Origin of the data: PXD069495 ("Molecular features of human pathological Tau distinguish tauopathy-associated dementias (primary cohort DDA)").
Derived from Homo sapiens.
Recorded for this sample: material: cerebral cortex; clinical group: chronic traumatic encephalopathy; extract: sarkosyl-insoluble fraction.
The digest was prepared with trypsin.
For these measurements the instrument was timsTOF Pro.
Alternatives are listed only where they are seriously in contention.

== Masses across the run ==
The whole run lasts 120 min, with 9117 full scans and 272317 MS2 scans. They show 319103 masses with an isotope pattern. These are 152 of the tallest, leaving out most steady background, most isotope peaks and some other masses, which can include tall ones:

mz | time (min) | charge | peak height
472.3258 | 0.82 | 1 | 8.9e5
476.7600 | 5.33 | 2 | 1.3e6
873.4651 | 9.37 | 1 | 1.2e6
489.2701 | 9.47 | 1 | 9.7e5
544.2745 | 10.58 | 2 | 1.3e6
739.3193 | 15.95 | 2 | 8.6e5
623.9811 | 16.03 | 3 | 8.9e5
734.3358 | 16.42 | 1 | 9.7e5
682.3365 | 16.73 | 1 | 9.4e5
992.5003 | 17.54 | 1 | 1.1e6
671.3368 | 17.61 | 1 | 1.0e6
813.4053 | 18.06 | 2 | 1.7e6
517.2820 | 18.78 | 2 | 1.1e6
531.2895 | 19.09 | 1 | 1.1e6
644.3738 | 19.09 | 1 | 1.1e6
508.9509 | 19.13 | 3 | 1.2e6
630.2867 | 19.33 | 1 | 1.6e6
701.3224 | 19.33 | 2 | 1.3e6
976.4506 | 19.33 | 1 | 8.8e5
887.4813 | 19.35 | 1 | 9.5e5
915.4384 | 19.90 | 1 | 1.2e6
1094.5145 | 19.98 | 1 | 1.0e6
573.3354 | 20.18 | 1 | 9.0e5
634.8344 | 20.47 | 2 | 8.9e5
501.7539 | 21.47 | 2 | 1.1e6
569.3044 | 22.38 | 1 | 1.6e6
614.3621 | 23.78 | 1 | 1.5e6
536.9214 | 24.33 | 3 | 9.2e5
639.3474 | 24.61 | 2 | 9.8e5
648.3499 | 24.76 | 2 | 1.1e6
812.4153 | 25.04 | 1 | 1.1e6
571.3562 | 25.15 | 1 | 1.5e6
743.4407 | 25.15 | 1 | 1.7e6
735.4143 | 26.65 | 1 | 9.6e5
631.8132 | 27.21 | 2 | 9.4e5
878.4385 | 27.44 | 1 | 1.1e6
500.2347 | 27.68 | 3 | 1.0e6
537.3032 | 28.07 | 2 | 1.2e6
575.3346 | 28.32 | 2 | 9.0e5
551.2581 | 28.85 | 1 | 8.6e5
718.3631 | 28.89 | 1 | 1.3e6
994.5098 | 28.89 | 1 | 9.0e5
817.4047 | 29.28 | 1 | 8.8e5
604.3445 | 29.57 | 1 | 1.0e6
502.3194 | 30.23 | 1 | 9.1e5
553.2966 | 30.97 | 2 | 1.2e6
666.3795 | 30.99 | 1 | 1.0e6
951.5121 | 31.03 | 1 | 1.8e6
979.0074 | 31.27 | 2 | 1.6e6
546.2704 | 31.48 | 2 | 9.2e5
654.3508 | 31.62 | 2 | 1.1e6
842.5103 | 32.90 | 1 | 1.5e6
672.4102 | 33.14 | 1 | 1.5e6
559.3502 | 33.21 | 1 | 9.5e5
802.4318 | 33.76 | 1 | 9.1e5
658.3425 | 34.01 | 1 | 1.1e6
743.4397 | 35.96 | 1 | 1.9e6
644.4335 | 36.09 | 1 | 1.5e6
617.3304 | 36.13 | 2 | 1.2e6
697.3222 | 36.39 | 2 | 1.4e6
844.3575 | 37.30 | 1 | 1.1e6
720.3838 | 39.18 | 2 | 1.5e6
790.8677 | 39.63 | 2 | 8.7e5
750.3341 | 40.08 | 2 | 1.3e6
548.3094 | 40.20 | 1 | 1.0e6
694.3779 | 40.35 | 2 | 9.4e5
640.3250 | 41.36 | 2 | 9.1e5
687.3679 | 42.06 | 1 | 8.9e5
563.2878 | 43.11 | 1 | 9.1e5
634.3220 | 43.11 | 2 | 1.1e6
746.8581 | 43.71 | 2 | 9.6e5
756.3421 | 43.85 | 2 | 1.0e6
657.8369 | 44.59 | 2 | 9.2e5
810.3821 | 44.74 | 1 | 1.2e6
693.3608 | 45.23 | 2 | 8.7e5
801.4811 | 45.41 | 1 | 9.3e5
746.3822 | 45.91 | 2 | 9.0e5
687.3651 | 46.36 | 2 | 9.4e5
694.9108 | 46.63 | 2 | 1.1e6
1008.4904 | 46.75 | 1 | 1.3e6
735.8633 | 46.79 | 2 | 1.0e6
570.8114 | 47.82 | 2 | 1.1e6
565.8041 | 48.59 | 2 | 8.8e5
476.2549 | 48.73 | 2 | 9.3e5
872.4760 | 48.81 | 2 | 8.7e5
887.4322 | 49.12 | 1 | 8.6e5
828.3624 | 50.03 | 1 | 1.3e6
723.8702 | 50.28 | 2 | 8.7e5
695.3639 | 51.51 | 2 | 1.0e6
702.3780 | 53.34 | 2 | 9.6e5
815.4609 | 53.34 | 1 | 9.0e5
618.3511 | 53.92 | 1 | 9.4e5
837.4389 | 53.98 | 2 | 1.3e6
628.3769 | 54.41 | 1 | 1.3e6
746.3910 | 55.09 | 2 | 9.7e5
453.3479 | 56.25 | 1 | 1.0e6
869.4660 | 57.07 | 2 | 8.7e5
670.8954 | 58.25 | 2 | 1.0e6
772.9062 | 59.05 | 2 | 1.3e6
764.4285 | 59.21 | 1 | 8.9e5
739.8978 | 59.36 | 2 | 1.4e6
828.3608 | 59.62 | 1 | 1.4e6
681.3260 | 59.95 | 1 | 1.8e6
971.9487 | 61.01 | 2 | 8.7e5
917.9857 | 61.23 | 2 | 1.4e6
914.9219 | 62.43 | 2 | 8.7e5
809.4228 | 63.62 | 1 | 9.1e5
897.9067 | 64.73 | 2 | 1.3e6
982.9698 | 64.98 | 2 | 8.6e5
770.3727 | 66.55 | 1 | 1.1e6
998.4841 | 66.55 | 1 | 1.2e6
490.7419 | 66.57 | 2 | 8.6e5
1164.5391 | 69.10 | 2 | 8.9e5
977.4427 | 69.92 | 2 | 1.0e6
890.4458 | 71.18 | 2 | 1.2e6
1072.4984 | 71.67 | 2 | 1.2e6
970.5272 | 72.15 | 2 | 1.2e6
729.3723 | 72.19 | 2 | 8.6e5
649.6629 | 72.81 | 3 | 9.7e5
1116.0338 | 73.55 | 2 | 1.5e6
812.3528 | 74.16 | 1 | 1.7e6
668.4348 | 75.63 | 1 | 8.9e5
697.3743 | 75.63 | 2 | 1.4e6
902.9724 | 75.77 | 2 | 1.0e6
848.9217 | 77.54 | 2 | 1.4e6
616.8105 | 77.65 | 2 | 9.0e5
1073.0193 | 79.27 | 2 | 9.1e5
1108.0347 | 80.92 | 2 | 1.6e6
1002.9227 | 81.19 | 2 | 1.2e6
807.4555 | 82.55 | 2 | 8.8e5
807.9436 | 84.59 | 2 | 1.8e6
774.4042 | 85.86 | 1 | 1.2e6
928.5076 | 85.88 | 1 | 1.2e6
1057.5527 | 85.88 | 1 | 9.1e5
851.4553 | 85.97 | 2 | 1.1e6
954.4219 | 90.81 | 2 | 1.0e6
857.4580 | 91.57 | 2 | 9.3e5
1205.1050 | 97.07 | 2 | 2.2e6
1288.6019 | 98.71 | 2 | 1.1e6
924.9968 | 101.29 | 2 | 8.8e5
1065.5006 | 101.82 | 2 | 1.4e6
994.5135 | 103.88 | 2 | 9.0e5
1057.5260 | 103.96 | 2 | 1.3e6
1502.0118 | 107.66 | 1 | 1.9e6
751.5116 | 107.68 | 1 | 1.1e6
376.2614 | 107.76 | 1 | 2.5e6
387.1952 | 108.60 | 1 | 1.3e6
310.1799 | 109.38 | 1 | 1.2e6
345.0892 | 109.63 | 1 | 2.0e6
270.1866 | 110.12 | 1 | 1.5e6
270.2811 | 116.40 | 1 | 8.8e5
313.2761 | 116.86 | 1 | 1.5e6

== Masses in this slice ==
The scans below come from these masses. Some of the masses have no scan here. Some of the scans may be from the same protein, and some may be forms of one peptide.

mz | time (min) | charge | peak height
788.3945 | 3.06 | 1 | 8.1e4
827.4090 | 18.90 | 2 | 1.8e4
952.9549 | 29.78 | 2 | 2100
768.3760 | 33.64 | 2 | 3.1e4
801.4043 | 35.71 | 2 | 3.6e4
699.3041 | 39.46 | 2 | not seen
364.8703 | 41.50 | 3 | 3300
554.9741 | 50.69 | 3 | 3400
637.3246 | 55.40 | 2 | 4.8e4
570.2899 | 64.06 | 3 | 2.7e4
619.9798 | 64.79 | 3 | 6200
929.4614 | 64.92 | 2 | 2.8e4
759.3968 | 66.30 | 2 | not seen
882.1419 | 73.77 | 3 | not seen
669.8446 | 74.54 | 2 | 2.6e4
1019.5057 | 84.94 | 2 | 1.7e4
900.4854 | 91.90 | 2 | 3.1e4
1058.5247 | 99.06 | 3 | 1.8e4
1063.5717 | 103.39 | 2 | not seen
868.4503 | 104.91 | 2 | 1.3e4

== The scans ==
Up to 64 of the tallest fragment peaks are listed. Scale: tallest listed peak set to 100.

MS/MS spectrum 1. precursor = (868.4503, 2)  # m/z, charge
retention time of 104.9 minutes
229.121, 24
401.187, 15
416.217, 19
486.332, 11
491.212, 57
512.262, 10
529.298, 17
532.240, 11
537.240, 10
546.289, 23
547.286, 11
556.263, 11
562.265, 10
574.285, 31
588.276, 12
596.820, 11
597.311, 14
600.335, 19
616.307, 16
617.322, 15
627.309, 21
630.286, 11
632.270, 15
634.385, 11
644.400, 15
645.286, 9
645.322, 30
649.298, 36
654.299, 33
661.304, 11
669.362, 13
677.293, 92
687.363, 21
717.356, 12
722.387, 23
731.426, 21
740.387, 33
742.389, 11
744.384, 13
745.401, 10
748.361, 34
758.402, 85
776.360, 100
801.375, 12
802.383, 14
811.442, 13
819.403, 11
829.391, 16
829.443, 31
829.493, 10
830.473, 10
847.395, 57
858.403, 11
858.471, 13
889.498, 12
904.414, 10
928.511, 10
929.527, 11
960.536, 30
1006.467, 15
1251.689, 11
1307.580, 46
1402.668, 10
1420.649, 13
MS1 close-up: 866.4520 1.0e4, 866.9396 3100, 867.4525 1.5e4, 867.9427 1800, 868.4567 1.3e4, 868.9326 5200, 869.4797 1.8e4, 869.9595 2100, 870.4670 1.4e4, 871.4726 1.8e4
Best hit: DLFDWVAGTSTGGILAL (prob. 0.99)
Source protein: 85/88 kDa calcium-independent phospholipase A2 (PLA2G6, O60733)
Peak annotations: 229.121: b2+; 486.332: y5+; 491.212: b4+; 562.265: int. LFDW; 644.400: y7+; 649.298: a5+; 677.293: b5+; 731.426: y8+; 748.361: a6+; 776.360: b6+; 819.403: a7+; 829.391: b7-H2O+; 847.395: b7+; 889.498: y10+; 904.414: b8+; 960.536: y11+; 1307.580: b13+; 1402.668: b14-H2O+; 1420.649: b14+

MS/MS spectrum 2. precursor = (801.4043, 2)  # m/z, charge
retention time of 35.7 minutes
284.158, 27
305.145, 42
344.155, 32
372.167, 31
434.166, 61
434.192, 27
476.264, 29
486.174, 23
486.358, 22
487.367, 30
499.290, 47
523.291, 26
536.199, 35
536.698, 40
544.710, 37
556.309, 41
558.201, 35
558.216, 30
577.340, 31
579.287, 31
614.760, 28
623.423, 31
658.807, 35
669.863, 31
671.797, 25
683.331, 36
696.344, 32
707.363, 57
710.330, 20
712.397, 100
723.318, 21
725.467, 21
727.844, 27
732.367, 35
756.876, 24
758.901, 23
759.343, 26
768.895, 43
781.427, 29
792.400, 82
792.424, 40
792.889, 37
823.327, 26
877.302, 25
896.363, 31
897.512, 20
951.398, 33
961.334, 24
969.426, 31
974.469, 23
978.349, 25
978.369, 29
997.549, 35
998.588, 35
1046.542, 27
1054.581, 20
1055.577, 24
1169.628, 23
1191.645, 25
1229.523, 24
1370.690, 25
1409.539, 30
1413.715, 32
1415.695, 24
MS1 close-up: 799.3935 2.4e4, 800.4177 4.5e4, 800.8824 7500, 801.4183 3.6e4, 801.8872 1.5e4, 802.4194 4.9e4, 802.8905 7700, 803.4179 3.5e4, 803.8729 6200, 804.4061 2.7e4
Best hit: M(ox)DFHSQDTHLILK isolated at M+1 (prob. 0.45); STSSAGNTALHVAVMR (prob. 0.20)
The evidence is split between these peptides.
Source protein: Centrosomal protein of 170 kDa protein B (CEP170B, Q9Y4F5), if the peptide is right
Peak annotations (first sequence): 486.358: y4+; 558.216: b9++; 614.760: b10++; 623.423: y5+; 669.863: y11++; 727.844: b12++; 768.895: precursor-CH4SO++; 877.302: b7+; 961.334: b8-NH3+; 978.369: b8+; 1054.581: y9+; 1055.577: y9+ isotope; 1191.645: y10+

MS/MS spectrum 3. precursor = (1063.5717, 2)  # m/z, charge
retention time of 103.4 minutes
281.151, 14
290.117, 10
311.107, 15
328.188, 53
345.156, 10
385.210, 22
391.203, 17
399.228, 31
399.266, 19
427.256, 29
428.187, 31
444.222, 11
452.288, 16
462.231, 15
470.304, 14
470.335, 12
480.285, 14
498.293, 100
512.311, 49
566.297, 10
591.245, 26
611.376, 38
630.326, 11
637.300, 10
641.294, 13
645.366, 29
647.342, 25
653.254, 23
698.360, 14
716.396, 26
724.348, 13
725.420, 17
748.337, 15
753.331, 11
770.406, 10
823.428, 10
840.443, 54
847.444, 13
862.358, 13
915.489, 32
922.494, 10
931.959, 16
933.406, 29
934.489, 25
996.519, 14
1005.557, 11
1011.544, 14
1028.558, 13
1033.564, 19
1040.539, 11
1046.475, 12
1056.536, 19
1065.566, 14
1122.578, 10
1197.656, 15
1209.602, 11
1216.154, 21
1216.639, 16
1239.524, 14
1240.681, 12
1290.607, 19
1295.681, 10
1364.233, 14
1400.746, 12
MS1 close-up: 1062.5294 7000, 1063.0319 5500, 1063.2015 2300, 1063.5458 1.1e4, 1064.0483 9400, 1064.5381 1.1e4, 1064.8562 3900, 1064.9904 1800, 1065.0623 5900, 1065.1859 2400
Best hit: ELAALFYSVVVSTVSGNELK (prob. 0.90)
Source protein: Proteasome adapter and scaffold protein ECM29 (ECPAS, Q5VYK3)
Peak annotations: 385.210: b4+; 470.304: a5+; 480.285: b5-H2O+; 498.293: b5+; 645.366: b6+; 647.342: y6+; 847.444: y8+; 934.489: y9+; 1033.564: y10+

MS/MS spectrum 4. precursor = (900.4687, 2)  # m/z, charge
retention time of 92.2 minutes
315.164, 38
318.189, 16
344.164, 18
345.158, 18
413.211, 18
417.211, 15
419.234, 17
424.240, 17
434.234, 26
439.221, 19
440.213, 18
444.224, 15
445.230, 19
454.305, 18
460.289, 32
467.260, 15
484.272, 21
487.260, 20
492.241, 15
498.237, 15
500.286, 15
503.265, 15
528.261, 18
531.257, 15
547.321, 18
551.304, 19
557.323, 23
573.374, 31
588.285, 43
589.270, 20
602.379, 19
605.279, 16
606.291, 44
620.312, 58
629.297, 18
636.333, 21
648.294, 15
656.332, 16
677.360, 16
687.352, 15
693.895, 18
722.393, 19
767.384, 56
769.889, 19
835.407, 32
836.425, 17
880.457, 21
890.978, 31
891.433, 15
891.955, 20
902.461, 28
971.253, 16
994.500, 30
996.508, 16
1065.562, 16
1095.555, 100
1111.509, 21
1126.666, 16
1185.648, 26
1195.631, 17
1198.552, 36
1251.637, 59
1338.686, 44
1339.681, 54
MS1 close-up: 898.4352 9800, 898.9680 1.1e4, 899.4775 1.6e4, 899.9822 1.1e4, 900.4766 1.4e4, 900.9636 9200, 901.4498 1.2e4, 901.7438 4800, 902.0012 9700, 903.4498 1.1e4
Best hit: VNTFSGVTNLFSNPFR (prob. 0.99)
Source protein: 85/88 kDa calcium-independent phospholipase A2 (PLA2G6, O60733)
Peak annotations: 315.164: b3+; 419.234: y3+; 444.224: b4-H2O+; 531.257: b5-H2O+; 588.285: b6-H2O+; 589.270: b6-NH3+; 606.291: b6+; 620.312: y5+; 687.352: b7-H2O+; 767.384: y6+; 880.457: y7+; 891.433: precursor-H2O++; 891.955: precursor-NH3++; 994.500: y8+; 1095.555: y9+; 1251.637: y11+; 1338.686: y12+; 1339.681: y12+ isotope

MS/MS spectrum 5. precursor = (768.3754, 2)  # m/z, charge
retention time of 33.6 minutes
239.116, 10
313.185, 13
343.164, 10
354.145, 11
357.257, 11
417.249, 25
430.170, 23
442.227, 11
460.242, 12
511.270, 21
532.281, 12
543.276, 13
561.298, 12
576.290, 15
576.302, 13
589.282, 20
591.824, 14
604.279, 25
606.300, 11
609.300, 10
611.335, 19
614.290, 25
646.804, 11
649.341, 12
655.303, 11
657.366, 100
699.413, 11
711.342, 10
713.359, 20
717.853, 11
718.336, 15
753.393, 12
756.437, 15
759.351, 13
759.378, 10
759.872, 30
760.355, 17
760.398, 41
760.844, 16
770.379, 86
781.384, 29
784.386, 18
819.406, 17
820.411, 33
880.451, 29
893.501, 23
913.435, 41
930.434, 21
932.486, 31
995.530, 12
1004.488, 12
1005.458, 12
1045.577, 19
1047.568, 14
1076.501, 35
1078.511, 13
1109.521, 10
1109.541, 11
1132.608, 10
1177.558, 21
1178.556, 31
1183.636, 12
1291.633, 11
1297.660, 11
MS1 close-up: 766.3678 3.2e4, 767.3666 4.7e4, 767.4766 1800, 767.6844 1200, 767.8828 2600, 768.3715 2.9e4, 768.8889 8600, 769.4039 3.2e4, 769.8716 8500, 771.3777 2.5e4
Best hit: THDHLLC(pam)LDGGGVK (prob. 0.90)
Source protein: 85/88 kDa calcium-independent phospholipase A2 (PLA2G6, O60733)
Peak annotations: 239.116: b2+; 354.145: b3+; 417.249: y5+; 532.281: y6+; 576.290: a5+; 591.824: y11++; 604.279: b5+; 649.341: y12++; 717.853: y13++; 759.378: precursor-H2O++; 759.872: precursor-NH3++; 819.406: y8+; 932.486: y9+; 1004.488: b8+; 1045.577: y10+; 1297.660: y12+

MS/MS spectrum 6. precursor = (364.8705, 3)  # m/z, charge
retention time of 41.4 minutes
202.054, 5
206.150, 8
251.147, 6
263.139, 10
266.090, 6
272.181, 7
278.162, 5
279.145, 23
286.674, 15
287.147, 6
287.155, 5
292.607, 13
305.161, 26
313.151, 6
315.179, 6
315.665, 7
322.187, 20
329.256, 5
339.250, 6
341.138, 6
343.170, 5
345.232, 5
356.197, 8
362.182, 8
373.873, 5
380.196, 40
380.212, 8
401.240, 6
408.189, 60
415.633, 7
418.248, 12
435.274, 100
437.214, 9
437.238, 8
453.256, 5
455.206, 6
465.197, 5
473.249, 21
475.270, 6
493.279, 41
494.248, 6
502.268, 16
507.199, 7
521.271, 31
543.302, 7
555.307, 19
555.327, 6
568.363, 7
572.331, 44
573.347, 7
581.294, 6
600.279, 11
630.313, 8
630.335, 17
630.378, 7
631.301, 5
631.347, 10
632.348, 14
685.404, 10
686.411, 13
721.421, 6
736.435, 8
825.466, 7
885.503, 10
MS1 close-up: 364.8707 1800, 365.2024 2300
Best hit: QPAE(-h2o)LHLFR (prob. 0.85)
Source protein: 85/88 kDa calcium-independent phospholipase A2 (PLA2G6, O60733)
Peak annotations: 279.145: b3-H2O+; 286.674: y4++; 305.161: y2-NH3+; 322.187: y2+; 362.182: int. E(-h2o)LH; 380.196: a4+; 408.189: b4+; 418.248: y3-NH3+; 435.274: y3+; 475.270: int. E(-h2o)LHL; 493.279: a5+; 521.271: b5+; 555.307: y4-NH3+; 572.331: y4+; 685.404: y5+

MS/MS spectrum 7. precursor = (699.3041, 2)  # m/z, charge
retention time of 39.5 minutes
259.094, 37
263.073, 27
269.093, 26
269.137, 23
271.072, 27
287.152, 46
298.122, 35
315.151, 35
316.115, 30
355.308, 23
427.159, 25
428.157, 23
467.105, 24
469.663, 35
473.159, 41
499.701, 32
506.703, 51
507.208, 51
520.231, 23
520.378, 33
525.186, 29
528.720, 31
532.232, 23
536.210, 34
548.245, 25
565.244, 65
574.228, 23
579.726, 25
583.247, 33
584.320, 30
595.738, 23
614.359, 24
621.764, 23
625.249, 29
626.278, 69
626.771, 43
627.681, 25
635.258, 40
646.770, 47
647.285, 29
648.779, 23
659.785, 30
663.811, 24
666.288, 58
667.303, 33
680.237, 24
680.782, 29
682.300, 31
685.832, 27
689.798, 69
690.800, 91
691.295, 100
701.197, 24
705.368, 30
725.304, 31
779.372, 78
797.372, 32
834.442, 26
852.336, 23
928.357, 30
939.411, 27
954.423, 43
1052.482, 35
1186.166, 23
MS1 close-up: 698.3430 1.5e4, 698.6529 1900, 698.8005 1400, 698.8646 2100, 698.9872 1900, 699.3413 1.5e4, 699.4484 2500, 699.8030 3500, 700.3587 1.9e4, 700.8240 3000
Best hit: QWEC(pam)LTSEC(pam)R isolated at M+1 (prob. 0.75)
Source protein: Proteasome adapter and scaffold protein ECM29 (ECPAS, Q5VYK3), if the peptide is right
Peak annotations: 287.152: a2+; 298.122: b2-NH3+; 315.151: b2+; 427.159: b3-NH3+; 565.244: y4+; 666.288: y5+; 689.798: precursor-H2O++; 779.372: y6+

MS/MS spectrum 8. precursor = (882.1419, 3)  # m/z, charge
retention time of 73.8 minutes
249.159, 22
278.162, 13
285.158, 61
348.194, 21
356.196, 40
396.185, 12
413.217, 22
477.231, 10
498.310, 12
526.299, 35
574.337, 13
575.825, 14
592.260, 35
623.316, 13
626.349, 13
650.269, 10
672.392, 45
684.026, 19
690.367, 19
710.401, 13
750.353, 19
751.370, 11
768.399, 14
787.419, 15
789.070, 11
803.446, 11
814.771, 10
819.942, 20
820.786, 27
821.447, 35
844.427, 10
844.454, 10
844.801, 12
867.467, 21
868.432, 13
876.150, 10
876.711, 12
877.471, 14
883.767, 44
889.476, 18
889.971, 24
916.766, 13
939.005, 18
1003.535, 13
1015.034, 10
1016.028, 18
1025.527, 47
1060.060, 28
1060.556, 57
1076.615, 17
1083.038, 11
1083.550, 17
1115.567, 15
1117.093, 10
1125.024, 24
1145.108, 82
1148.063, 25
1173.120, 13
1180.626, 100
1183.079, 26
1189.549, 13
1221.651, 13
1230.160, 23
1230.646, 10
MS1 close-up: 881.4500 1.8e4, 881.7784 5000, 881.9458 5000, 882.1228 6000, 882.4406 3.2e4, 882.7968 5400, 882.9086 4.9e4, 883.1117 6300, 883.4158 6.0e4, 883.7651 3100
Best hit: NAVAGLNQVNNQGLTPLHLAC(pam)QLGK (prob. 0.90)
Source protein: 85/88 kDa calcium-independent phospholipase A2 (PLA2G6, O60733)
Peak annotations: 285.158: b3+; 356.196: b4+; 396.185: b5-NH3+; 413.217: b5+; 526.299: b6+; 575.825: y10++; 623.316: b7-NH3+; 626.349: y11++; 690.367: y6+; 751.370: b8-NH3+; 768.399: b8+; 787.419: y22+++; 803.446: y7+; 867.467: b9+; 876.150: precursor-H2O+++; 889.476: y16++; 889.971: y16++ isotope; 939.005: y17++; 1060.060: y19++; 1060.556: y19++ isotope; 1145.108: y21++; 1180.626: y22++; 1221.651: y23-NH3++; 1230.160: y23++

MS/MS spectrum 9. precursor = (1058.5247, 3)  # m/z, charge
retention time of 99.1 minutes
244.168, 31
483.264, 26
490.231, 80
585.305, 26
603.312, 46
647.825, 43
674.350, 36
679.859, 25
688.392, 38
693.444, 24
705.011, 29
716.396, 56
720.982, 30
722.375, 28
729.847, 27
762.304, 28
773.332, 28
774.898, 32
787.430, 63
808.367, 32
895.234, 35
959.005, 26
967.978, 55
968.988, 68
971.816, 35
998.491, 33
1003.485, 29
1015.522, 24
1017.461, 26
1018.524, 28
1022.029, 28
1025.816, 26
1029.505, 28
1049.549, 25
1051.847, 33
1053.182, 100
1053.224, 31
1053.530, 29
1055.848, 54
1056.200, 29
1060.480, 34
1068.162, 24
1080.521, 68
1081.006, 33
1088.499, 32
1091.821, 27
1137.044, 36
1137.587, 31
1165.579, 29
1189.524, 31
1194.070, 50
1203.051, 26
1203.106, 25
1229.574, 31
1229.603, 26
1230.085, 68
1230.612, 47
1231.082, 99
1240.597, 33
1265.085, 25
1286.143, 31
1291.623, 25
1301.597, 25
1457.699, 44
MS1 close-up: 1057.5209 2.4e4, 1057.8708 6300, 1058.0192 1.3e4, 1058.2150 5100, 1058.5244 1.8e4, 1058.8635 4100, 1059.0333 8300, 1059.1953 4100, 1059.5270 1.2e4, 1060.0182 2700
Best hit: FLDGGLLANNPTLDAMTEIHEYNQDLIR (prob. 0.60)
Source protein: 85/88 kDa calcium-independent phospholipase A2 (PLA2G6, O60733), if the peptide is right
Peak annotations: 490.231: b5+; 585.305: b6-H2O+; 603.312: b6+; 716.396: b7+; 787.430: b8+; 998.491: b10-NH3+; 1015.522: b10+; 1053.530: b20-H2O++; 1137.044: y19++; 1194.070: y20++; 1229.574: y21++; 1230.085: y21++ isotope; 1286.143: y22++

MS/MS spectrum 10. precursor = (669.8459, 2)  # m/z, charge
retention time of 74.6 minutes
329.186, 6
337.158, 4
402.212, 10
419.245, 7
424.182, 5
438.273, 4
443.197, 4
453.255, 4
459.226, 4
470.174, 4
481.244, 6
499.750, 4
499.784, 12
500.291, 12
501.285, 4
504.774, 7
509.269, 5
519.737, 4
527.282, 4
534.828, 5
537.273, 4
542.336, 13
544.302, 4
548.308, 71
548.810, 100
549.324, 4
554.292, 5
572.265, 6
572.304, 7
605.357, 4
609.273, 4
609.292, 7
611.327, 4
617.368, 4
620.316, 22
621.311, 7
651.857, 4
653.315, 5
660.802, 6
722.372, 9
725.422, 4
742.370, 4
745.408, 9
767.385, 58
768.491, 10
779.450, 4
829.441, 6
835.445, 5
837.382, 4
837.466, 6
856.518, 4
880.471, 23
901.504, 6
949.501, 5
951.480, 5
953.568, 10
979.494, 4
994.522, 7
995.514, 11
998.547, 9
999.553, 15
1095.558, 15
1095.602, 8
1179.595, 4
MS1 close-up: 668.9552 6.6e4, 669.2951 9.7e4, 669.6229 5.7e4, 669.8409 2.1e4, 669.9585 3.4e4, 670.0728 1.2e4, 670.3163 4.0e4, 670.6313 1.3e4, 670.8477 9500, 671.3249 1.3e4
Relative to scan 4, the neutral mass is about 461.25 Da lighter. Recurring here: scan 4's y3+, y5+, y6+, y7+, y8+ and y9+.
Best hit: SGVTNLFSNPFR (prob. 0.99)
Source protein: 85/88 kDa calcium-independent phospholipase A2 (PLA2G6, O60733)
Peak annotations: 329.186: int. TNL; 402.212: y3-NH3+; 419.245: y3+; 459.226: b5+; 554.292: b6-H2O+; 572.304: b6+; 620.316: y5+; 767.385: y6+; 880.471: y7+; 994.522: y8+; 1095.558: y9+

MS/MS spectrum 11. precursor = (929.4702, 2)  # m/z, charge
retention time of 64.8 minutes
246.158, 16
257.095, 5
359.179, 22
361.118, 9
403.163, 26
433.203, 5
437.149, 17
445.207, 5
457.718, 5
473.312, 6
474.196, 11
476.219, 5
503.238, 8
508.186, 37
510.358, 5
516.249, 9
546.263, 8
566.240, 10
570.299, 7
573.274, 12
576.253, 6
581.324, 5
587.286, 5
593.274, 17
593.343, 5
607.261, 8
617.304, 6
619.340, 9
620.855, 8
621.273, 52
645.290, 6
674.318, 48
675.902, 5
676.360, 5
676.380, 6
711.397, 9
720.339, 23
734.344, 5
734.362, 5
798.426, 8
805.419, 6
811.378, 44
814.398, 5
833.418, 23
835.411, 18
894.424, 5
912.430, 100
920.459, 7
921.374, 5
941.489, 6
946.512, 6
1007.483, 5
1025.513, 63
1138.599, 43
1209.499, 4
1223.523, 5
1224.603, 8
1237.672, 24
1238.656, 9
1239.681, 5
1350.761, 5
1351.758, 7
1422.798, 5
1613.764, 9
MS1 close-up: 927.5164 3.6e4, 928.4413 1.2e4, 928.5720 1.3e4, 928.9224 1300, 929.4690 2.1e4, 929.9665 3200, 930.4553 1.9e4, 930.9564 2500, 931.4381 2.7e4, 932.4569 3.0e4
Best hit: FDC(pam)AIVLLTHGANADAR (prob. 0.99)
Source protein: 85/88 kDa calcium-independent phospholipase A2 (PLA2G6, O60733)
Peak annotations: 246.158: y2+; 361.118: int. DC(pam)A; 437.149: b3+; 508.186: b4+; 546.263: y5+; 593.274: a5+; 617.304: y6+; 619.340: y12++; 621.273: b5+; 674.318: y7+; 711.397: y14++; 720.339: b6+; 798.426: y15++; 811.378: y8+; 833.418: b7+; 894.424: y9-H2O+; 912.430: y9+; 920.459: precursor-H2O++; 946.512: b8+; 1007.483: y10-H2O+; 1025.513: y10+; 1138.599: y11+; 1237.672: y12+; 1350.761: y13+; 1351.758: y13+ isotope

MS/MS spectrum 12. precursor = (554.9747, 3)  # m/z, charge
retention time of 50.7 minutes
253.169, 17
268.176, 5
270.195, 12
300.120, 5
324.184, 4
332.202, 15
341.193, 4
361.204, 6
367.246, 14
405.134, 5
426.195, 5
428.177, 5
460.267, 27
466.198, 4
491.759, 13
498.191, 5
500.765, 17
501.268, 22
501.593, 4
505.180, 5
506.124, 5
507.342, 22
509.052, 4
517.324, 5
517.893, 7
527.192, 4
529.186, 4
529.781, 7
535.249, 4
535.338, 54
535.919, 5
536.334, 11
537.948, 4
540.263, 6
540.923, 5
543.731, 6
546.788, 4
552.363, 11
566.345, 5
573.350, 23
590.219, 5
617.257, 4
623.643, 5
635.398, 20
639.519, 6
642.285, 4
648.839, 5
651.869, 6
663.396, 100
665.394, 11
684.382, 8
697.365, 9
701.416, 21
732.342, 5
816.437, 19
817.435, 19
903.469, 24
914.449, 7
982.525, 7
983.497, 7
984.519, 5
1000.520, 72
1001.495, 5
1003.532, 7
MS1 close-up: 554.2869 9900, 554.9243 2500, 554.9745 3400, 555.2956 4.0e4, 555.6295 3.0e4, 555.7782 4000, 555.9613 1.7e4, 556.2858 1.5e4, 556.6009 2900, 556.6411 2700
Best hit: LRPPAQPSDQLVWR (prob. 0.99)
Source protein: 85/88 kDa calcium-independent phospholipase A2 (PLA2G6, O60733)
Peak annotations: 253.169: b2-NH3+; 268.176: b5++; 270.195: b2+; 300.120: int. PSD; 332.202: b6++; 361.204: y2+; 367.246: b3+; 428.177: int. QPSD; 460.267: y3+; 491.759: y8-H2O++; 500.765: y8++; 507.342: a5+; 517.324: b5-H2O+; 535.338: b5+; 573.350: y4+; 635.398: a6+; 648.839: y11++; 651.869: b12++; 663.396: b6+; 684.382: y5-NH3+; 697.365: y12++; 701.416: y5+; 816.437: y6+; 817.435: y6+ isotope; 903.469: y7+; 982.525: y8-H2O+; 983.497: y8-NH3+; 1000.520: y8+

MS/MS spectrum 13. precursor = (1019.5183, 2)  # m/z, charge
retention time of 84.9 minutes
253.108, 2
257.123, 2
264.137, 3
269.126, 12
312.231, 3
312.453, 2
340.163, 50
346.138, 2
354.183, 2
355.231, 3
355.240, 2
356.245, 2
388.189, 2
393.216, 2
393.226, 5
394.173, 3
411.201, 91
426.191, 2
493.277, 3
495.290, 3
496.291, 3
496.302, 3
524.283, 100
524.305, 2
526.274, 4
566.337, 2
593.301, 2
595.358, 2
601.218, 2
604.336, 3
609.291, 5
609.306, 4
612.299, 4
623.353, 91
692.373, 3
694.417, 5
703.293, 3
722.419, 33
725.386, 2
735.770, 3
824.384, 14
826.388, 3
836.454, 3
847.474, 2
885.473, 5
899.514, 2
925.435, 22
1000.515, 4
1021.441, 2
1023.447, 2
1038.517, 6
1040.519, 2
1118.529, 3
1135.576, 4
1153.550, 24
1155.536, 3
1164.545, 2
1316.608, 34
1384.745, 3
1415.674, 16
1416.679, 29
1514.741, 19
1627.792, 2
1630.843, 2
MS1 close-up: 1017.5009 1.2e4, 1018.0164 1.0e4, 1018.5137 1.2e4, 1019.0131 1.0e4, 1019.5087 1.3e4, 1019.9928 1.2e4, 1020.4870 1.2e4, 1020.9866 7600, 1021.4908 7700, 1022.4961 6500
Best hit: PANIQVVYDGLFGTNTNSK (prob. 0.60); PANQIVVYDGLFGTNTNSK (prob. 0.25)
These differ by one swap of neighbours.
Source protein: Proteasome adapter and scaffold protein ECM29 (ECPAS, Q5VYK3), if the peptide is right
Peak annotations (first sequence): 524.283: b5+; 595.358: a6+; 623.353: b6+; 722.419: b7+; 885.473: b8+; 1000.515: b9+; 1038.517: y10+; 1040.519: b10-NH3+; 1153.550: y11+; 1316.608: y12+; 1415.674: y13+; 1514.741: y14+

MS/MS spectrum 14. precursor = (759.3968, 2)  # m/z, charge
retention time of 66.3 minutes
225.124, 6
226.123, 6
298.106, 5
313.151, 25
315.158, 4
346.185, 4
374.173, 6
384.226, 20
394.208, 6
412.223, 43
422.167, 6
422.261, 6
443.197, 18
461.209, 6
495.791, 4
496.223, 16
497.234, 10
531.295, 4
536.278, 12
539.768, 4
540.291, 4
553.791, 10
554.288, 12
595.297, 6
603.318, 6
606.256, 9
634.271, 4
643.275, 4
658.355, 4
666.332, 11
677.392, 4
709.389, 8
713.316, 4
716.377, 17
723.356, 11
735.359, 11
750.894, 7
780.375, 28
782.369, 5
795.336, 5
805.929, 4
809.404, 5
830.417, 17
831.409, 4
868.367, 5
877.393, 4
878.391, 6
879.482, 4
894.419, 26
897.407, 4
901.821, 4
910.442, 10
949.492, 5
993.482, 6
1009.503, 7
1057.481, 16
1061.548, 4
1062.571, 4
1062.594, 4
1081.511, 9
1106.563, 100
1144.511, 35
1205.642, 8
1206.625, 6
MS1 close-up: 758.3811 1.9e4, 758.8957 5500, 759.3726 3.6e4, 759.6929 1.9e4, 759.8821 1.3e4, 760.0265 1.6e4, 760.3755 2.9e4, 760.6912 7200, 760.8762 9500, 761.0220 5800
Best hit: SPQVPVTC(pam)VDVFR (prob. 0.99)
Source protein: 85/88 kDa calcium-independent phospholipase A2 (PLA2G6, O60733)
Peak annotations: 313.151: b3+; 384.226: a4+; 394.208: b4-H2O+; 412.223: b4+; 536.278: y4+; 553.791: y9++; 554.288: y9++ isotope; 603.318: y10++; 658.355: y11-H2O++; 709.389: b7+; 750.894: precursor-NH3++; 809.404: y6+; 910.442: y7+; 1009.503: y8+; 1106.563: y9+; 1205.642: y10+

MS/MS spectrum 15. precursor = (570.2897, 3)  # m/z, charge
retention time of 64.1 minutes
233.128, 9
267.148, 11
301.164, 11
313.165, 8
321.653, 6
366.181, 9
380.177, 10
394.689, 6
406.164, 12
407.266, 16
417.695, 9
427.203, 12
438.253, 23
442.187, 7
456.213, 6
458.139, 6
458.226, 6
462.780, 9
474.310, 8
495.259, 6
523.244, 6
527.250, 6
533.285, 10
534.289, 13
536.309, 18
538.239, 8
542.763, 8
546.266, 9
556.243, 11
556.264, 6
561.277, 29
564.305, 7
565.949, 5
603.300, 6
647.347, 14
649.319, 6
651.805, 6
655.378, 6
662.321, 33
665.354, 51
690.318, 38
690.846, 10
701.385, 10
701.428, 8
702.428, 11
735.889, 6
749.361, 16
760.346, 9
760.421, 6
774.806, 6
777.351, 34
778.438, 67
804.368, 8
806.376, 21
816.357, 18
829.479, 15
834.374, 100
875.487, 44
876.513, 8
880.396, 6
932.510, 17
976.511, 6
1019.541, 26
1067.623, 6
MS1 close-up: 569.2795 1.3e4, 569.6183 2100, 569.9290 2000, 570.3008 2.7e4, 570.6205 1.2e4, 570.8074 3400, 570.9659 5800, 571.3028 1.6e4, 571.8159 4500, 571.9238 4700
Best hit: GSRPYESGPLEEFLK (prob. 0.99)
Source protein: 85/88 kDa calcium-independent phospholipase A2 (PLA2G6, O60733)
Peak annotations: 301.164: b3+; 380.177: b7-H2O++; 406.164: int. EEF; 407.266: y3+; 417.695: b8++; 438.253: y7++; 533.285: a5+; 536.309: y4+; 546.266: int. RPYE; 561.277: b5+; 647.347: y5-H2O+; 651.805: b12++; 665.354: y5+; 690.318: b6+; 749.361: a7+; 760.421: y6-H2O+; 777.351: b7+; 778.438: y6+; 806.376: a8+; 816.357: b8-H2O+; 834.374: b8+; 875.487: y7+; 932.510: y8+; 1019.541: y9+

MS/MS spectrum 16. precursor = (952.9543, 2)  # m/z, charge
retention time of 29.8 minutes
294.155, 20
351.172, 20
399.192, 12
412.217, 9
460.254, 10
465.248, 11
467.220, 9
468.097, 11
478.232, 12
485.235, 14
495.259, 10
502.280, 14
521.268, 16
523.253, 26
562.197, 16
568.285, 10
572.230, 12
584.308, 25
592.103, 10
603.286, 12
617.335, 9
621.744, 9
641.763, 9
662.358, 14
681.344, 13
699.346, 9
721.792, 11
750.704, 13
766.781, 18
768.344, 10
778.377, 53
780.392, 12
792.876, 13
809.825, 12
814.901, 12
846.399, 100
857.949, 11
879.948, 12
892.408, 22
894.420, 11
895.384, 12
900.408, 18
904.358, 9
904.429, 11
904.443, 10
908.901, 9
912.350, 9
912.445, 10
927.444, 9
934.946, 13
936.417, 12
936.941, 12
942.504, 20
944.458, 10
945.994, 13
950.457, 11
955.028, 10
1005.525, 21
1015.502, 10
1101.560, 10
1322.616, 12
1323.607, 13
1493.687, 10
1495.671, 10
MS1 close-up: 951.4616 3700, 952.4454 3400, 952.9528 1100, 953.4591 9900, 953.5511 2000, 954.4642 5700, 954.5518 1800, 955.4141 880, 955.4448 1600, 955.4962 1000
Best hit: VNPTTANSDLNPGTTQM(ox)K (prob. 0.90)
Source protein: Metabotropic glycine receptor (GPR158, Q5T848)
Peak annotations: 412.217: b4+; 485.235: int. PTTAN; 495.259: b5-H2O+; 523.253: y4+; 584.308: b6+; 768.344: b8-NH3+; 778.377: y7+; 846.399: y16++; 892.408: y8+; 894.420: y17-H2O++; 900.408: b9+; 1493.687: y14+

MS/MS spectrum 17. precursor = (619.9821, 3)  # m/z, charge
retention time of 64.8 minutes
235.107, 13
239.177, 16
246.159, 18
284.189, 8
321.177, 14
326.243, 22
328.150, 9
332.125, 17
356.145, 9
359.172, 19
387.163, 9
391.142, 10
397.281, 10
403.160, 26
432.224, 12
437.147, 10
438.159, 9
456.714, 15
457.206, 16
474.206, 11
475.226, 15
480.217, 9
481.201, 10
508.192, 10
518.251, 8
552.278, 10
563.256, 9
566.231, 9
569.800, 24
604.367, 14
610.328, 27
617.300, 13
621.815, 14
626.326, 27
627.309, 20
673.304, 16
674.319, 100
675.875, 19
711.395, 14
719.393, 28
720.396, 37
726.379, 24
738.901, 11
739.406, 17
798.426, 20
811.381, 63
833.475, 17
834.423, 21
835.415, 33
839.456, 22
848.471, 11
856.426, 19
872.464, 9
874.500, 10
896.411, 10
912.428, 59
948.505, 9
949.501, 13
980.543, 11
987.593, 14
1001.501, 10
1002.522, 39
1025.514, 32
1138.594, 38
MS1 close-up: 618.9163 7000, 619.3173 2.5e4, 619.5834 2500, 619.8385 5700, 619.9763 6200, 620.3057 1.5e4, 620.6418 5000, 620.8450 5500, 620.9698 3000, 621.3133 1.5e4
Same neutral mass as scan 11, at another charge and at about the same time. The peaks in common include scan 11's y6+, y7+, y8+, y9+, y10+, y11+, y14++ and y15++.
Best hit: FDC(pam)AIVLLTHGANADAR (prob. 0.99)
Source protein: 85/88 kDa calcium-independent phospholipase A2 (PLA2G6, O60733)
Peak annotations: 235.107: a2+; 246.159: y2+; 326.243: int. IVL; 359.172: int. C(pam)AI; 397.281: int. AIVL; 432.224: y4+; 437.147: b3+; 456.714: y9++; 508.192: b4+; 569.800: y11++; 610.328: y12-H2O++; 617.300: y6+; 674.319: y7+; 675.875: y13++; 711.395: y14++; 798.426: y15++; 811.381: y8+; 912.428: y9+; 1025.514: y10+; 1138.594: y11+

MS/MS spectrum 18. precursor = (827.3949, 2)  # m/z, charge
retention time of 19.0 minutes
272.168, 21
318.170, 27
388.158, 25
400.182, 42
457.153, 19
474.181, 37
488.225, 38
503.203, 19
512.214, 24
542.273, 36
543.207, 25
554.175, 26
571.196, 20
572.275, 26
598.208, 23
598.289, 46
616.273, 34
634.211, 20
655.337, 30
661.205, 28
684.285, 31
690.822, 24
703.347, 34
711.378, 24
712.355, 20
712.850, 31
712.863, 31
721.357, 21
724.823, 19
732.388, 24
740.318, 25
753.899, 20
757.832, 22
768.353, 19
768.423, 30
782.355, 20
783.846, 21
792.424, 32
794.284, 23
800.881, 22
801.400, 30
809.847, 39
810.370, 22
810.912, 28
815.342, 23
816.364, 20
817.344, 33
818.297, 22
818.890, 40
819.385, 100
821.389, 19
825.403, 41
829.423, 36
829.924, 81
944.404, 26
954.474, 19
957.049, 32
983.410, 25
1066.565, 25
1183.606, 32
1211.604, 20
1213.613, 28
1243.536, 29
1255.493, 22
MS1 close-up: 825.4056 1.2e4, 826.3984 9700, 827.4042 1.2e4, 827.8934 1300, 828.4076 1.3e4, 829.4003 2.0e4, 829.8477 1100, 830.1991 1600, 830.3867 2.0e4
Best hit: TENENLNQIGHQEK (prob. 0.99)
Source protein: Metabotropic glycine receptor (GPR158, Q5T848)
Peak annotations: 457.153: b4-NH3+; 474.181: b4+; 571.196: b5-NH3+; 598.289: y5+; 655.337: y11++; 684.285: b6-NH3+; 703.347: y12-H2O++; 711.378: y6+; 712.355: y12++; 712.850: y12++ isotope; 712.863: y12++ isotope; 768.353: y13-NH3++; 815.342: b7+; 818.890: precursor-NH3++; 1066.565: y9+

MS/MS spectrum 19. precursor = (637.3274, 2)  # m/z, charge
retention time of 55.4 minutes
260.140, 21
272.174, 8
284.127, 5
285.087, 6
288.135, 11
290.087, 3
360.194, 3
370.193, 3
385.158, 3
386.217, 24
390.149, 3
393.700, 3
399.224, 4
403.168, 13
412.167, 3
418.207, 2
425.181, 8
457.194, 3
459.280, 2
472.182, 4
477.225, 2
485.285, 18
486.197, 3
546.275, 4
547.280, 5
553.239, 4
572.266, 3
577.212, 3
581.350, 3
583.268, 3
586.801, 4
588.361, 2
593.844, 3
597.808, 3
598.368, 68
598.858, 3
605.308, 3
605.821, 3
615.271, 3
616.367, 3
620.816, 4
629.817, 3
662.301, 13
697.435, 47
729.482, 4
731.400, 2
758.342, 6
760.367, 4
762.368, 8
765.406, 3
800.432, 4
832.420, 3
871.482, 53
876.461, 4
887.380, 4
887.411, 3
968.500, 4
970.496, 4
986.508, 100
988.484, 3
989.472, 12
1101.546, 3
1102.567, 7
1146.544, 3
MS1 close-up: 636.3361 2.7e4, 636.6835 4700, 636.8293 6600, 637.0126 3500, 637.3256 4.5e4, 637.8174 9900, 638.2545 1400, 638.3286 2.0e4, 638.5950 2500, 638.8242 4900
Best hit: TWDC(pam)VLVNPR (prob. 0.99)
Source protein: 85/88 kDa calcium-independent phospholipase A2 (PLA2G6, O60733)
Peak annotations: 260.140: a2+; 272.174: y2+; 288.135: b2+; 386.217: y3+; 403.168: b3+; 485.285: y4+; 577.212: b4+; 581.350: y5-NH3+; 586.801: y9++; 598.368: y5+; 697.435: y6+; 871.482: y7+; 968.500: y8-H2O+; 986.508: y8+

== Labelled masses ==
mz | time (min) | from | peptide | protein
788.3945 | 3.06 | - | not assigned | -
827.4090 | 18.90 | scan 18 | TENENLNQIGHQEK | GPR158
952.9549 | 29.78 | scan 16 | VNPTTANSDLNPGTTQM(ox)K | GPR158
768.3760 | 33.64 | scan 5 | THDHLLC(pam)LDGGGVK | PLA2G6
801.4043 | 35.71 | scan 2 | M(ox)DFHSQDTHLILK isolated at M+1 (only a guess) | CEP170B, if the peptide is right
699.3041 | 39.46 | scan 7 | QWEC(pam)LTSEC(pam)R isolated at M+1 (uncertain) | ECPAS, if the peptide is right
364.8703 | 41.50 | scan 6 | QPAE(-h2o)LHLFR | PLA2G6
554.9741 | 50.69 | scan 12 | LRPPAQPSDQLVWR | PLA2G6
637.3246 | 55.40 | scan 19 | TWDC(pam)VLVNPR | PLA2G6
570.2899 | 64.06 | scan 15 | GSRPYESGPLEEFLK | PLA2G6
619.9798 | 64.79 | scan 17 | FDC(pam)AIVLLTHGANADAR | PLA2G6
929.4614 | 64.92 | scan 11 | FDC(pam)AIVLLTHGANADAR | PLA2G6
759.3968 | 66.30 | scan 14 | SPQVPVTC(pam)VDVFR | PLA2G6
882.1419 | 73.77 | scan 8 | NAVAGLNQVNNQGLTPLHLAC(pam)QLGK | PLA2G6
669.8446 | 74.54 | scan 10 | SGVTNLFSNPFR | PLA2G6
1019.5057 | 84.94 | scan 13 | PANIQVVYDGLFGTNTNSK (uncertain) | ECPAS, if the peptide is right
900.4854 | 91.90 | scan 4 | VNTFSGVTNLFSNPFR | PLA2G6
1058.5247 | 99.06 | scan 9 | FLDGGLLANNPTLDAMTEIHEYNQDLIR (uncertain) | PLA2G6, if the peptide is right
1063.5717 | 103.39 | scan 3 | ELAALFYSVVVSTVSGNELK | ECPAS
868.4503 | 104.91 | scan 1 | DLFDWVAGTSTGGILAL | PLA2G6

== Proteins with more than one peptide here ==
- Scans 1, 4, 5, 6, 8, 10, 11, 12, 14, 15, 17 and 19: 11 peptides of 85/88 kDa calcium-independent phospholipase A2 (PLA2G6, O60733). These scans cover residues 8-23, 54-63, 208-232, 330-346, 476-489, 510-526, 551-565, 592-600, 619-632 and 698-710 of its 806 residues. Scan 9 may belong here too.
- Scans 16 and 18: 2 peptides of Metabotropic glycine receptor (GPR158, Q5T848). These scans cover residues 981-998 and 1129-1142 of its 1215 residues.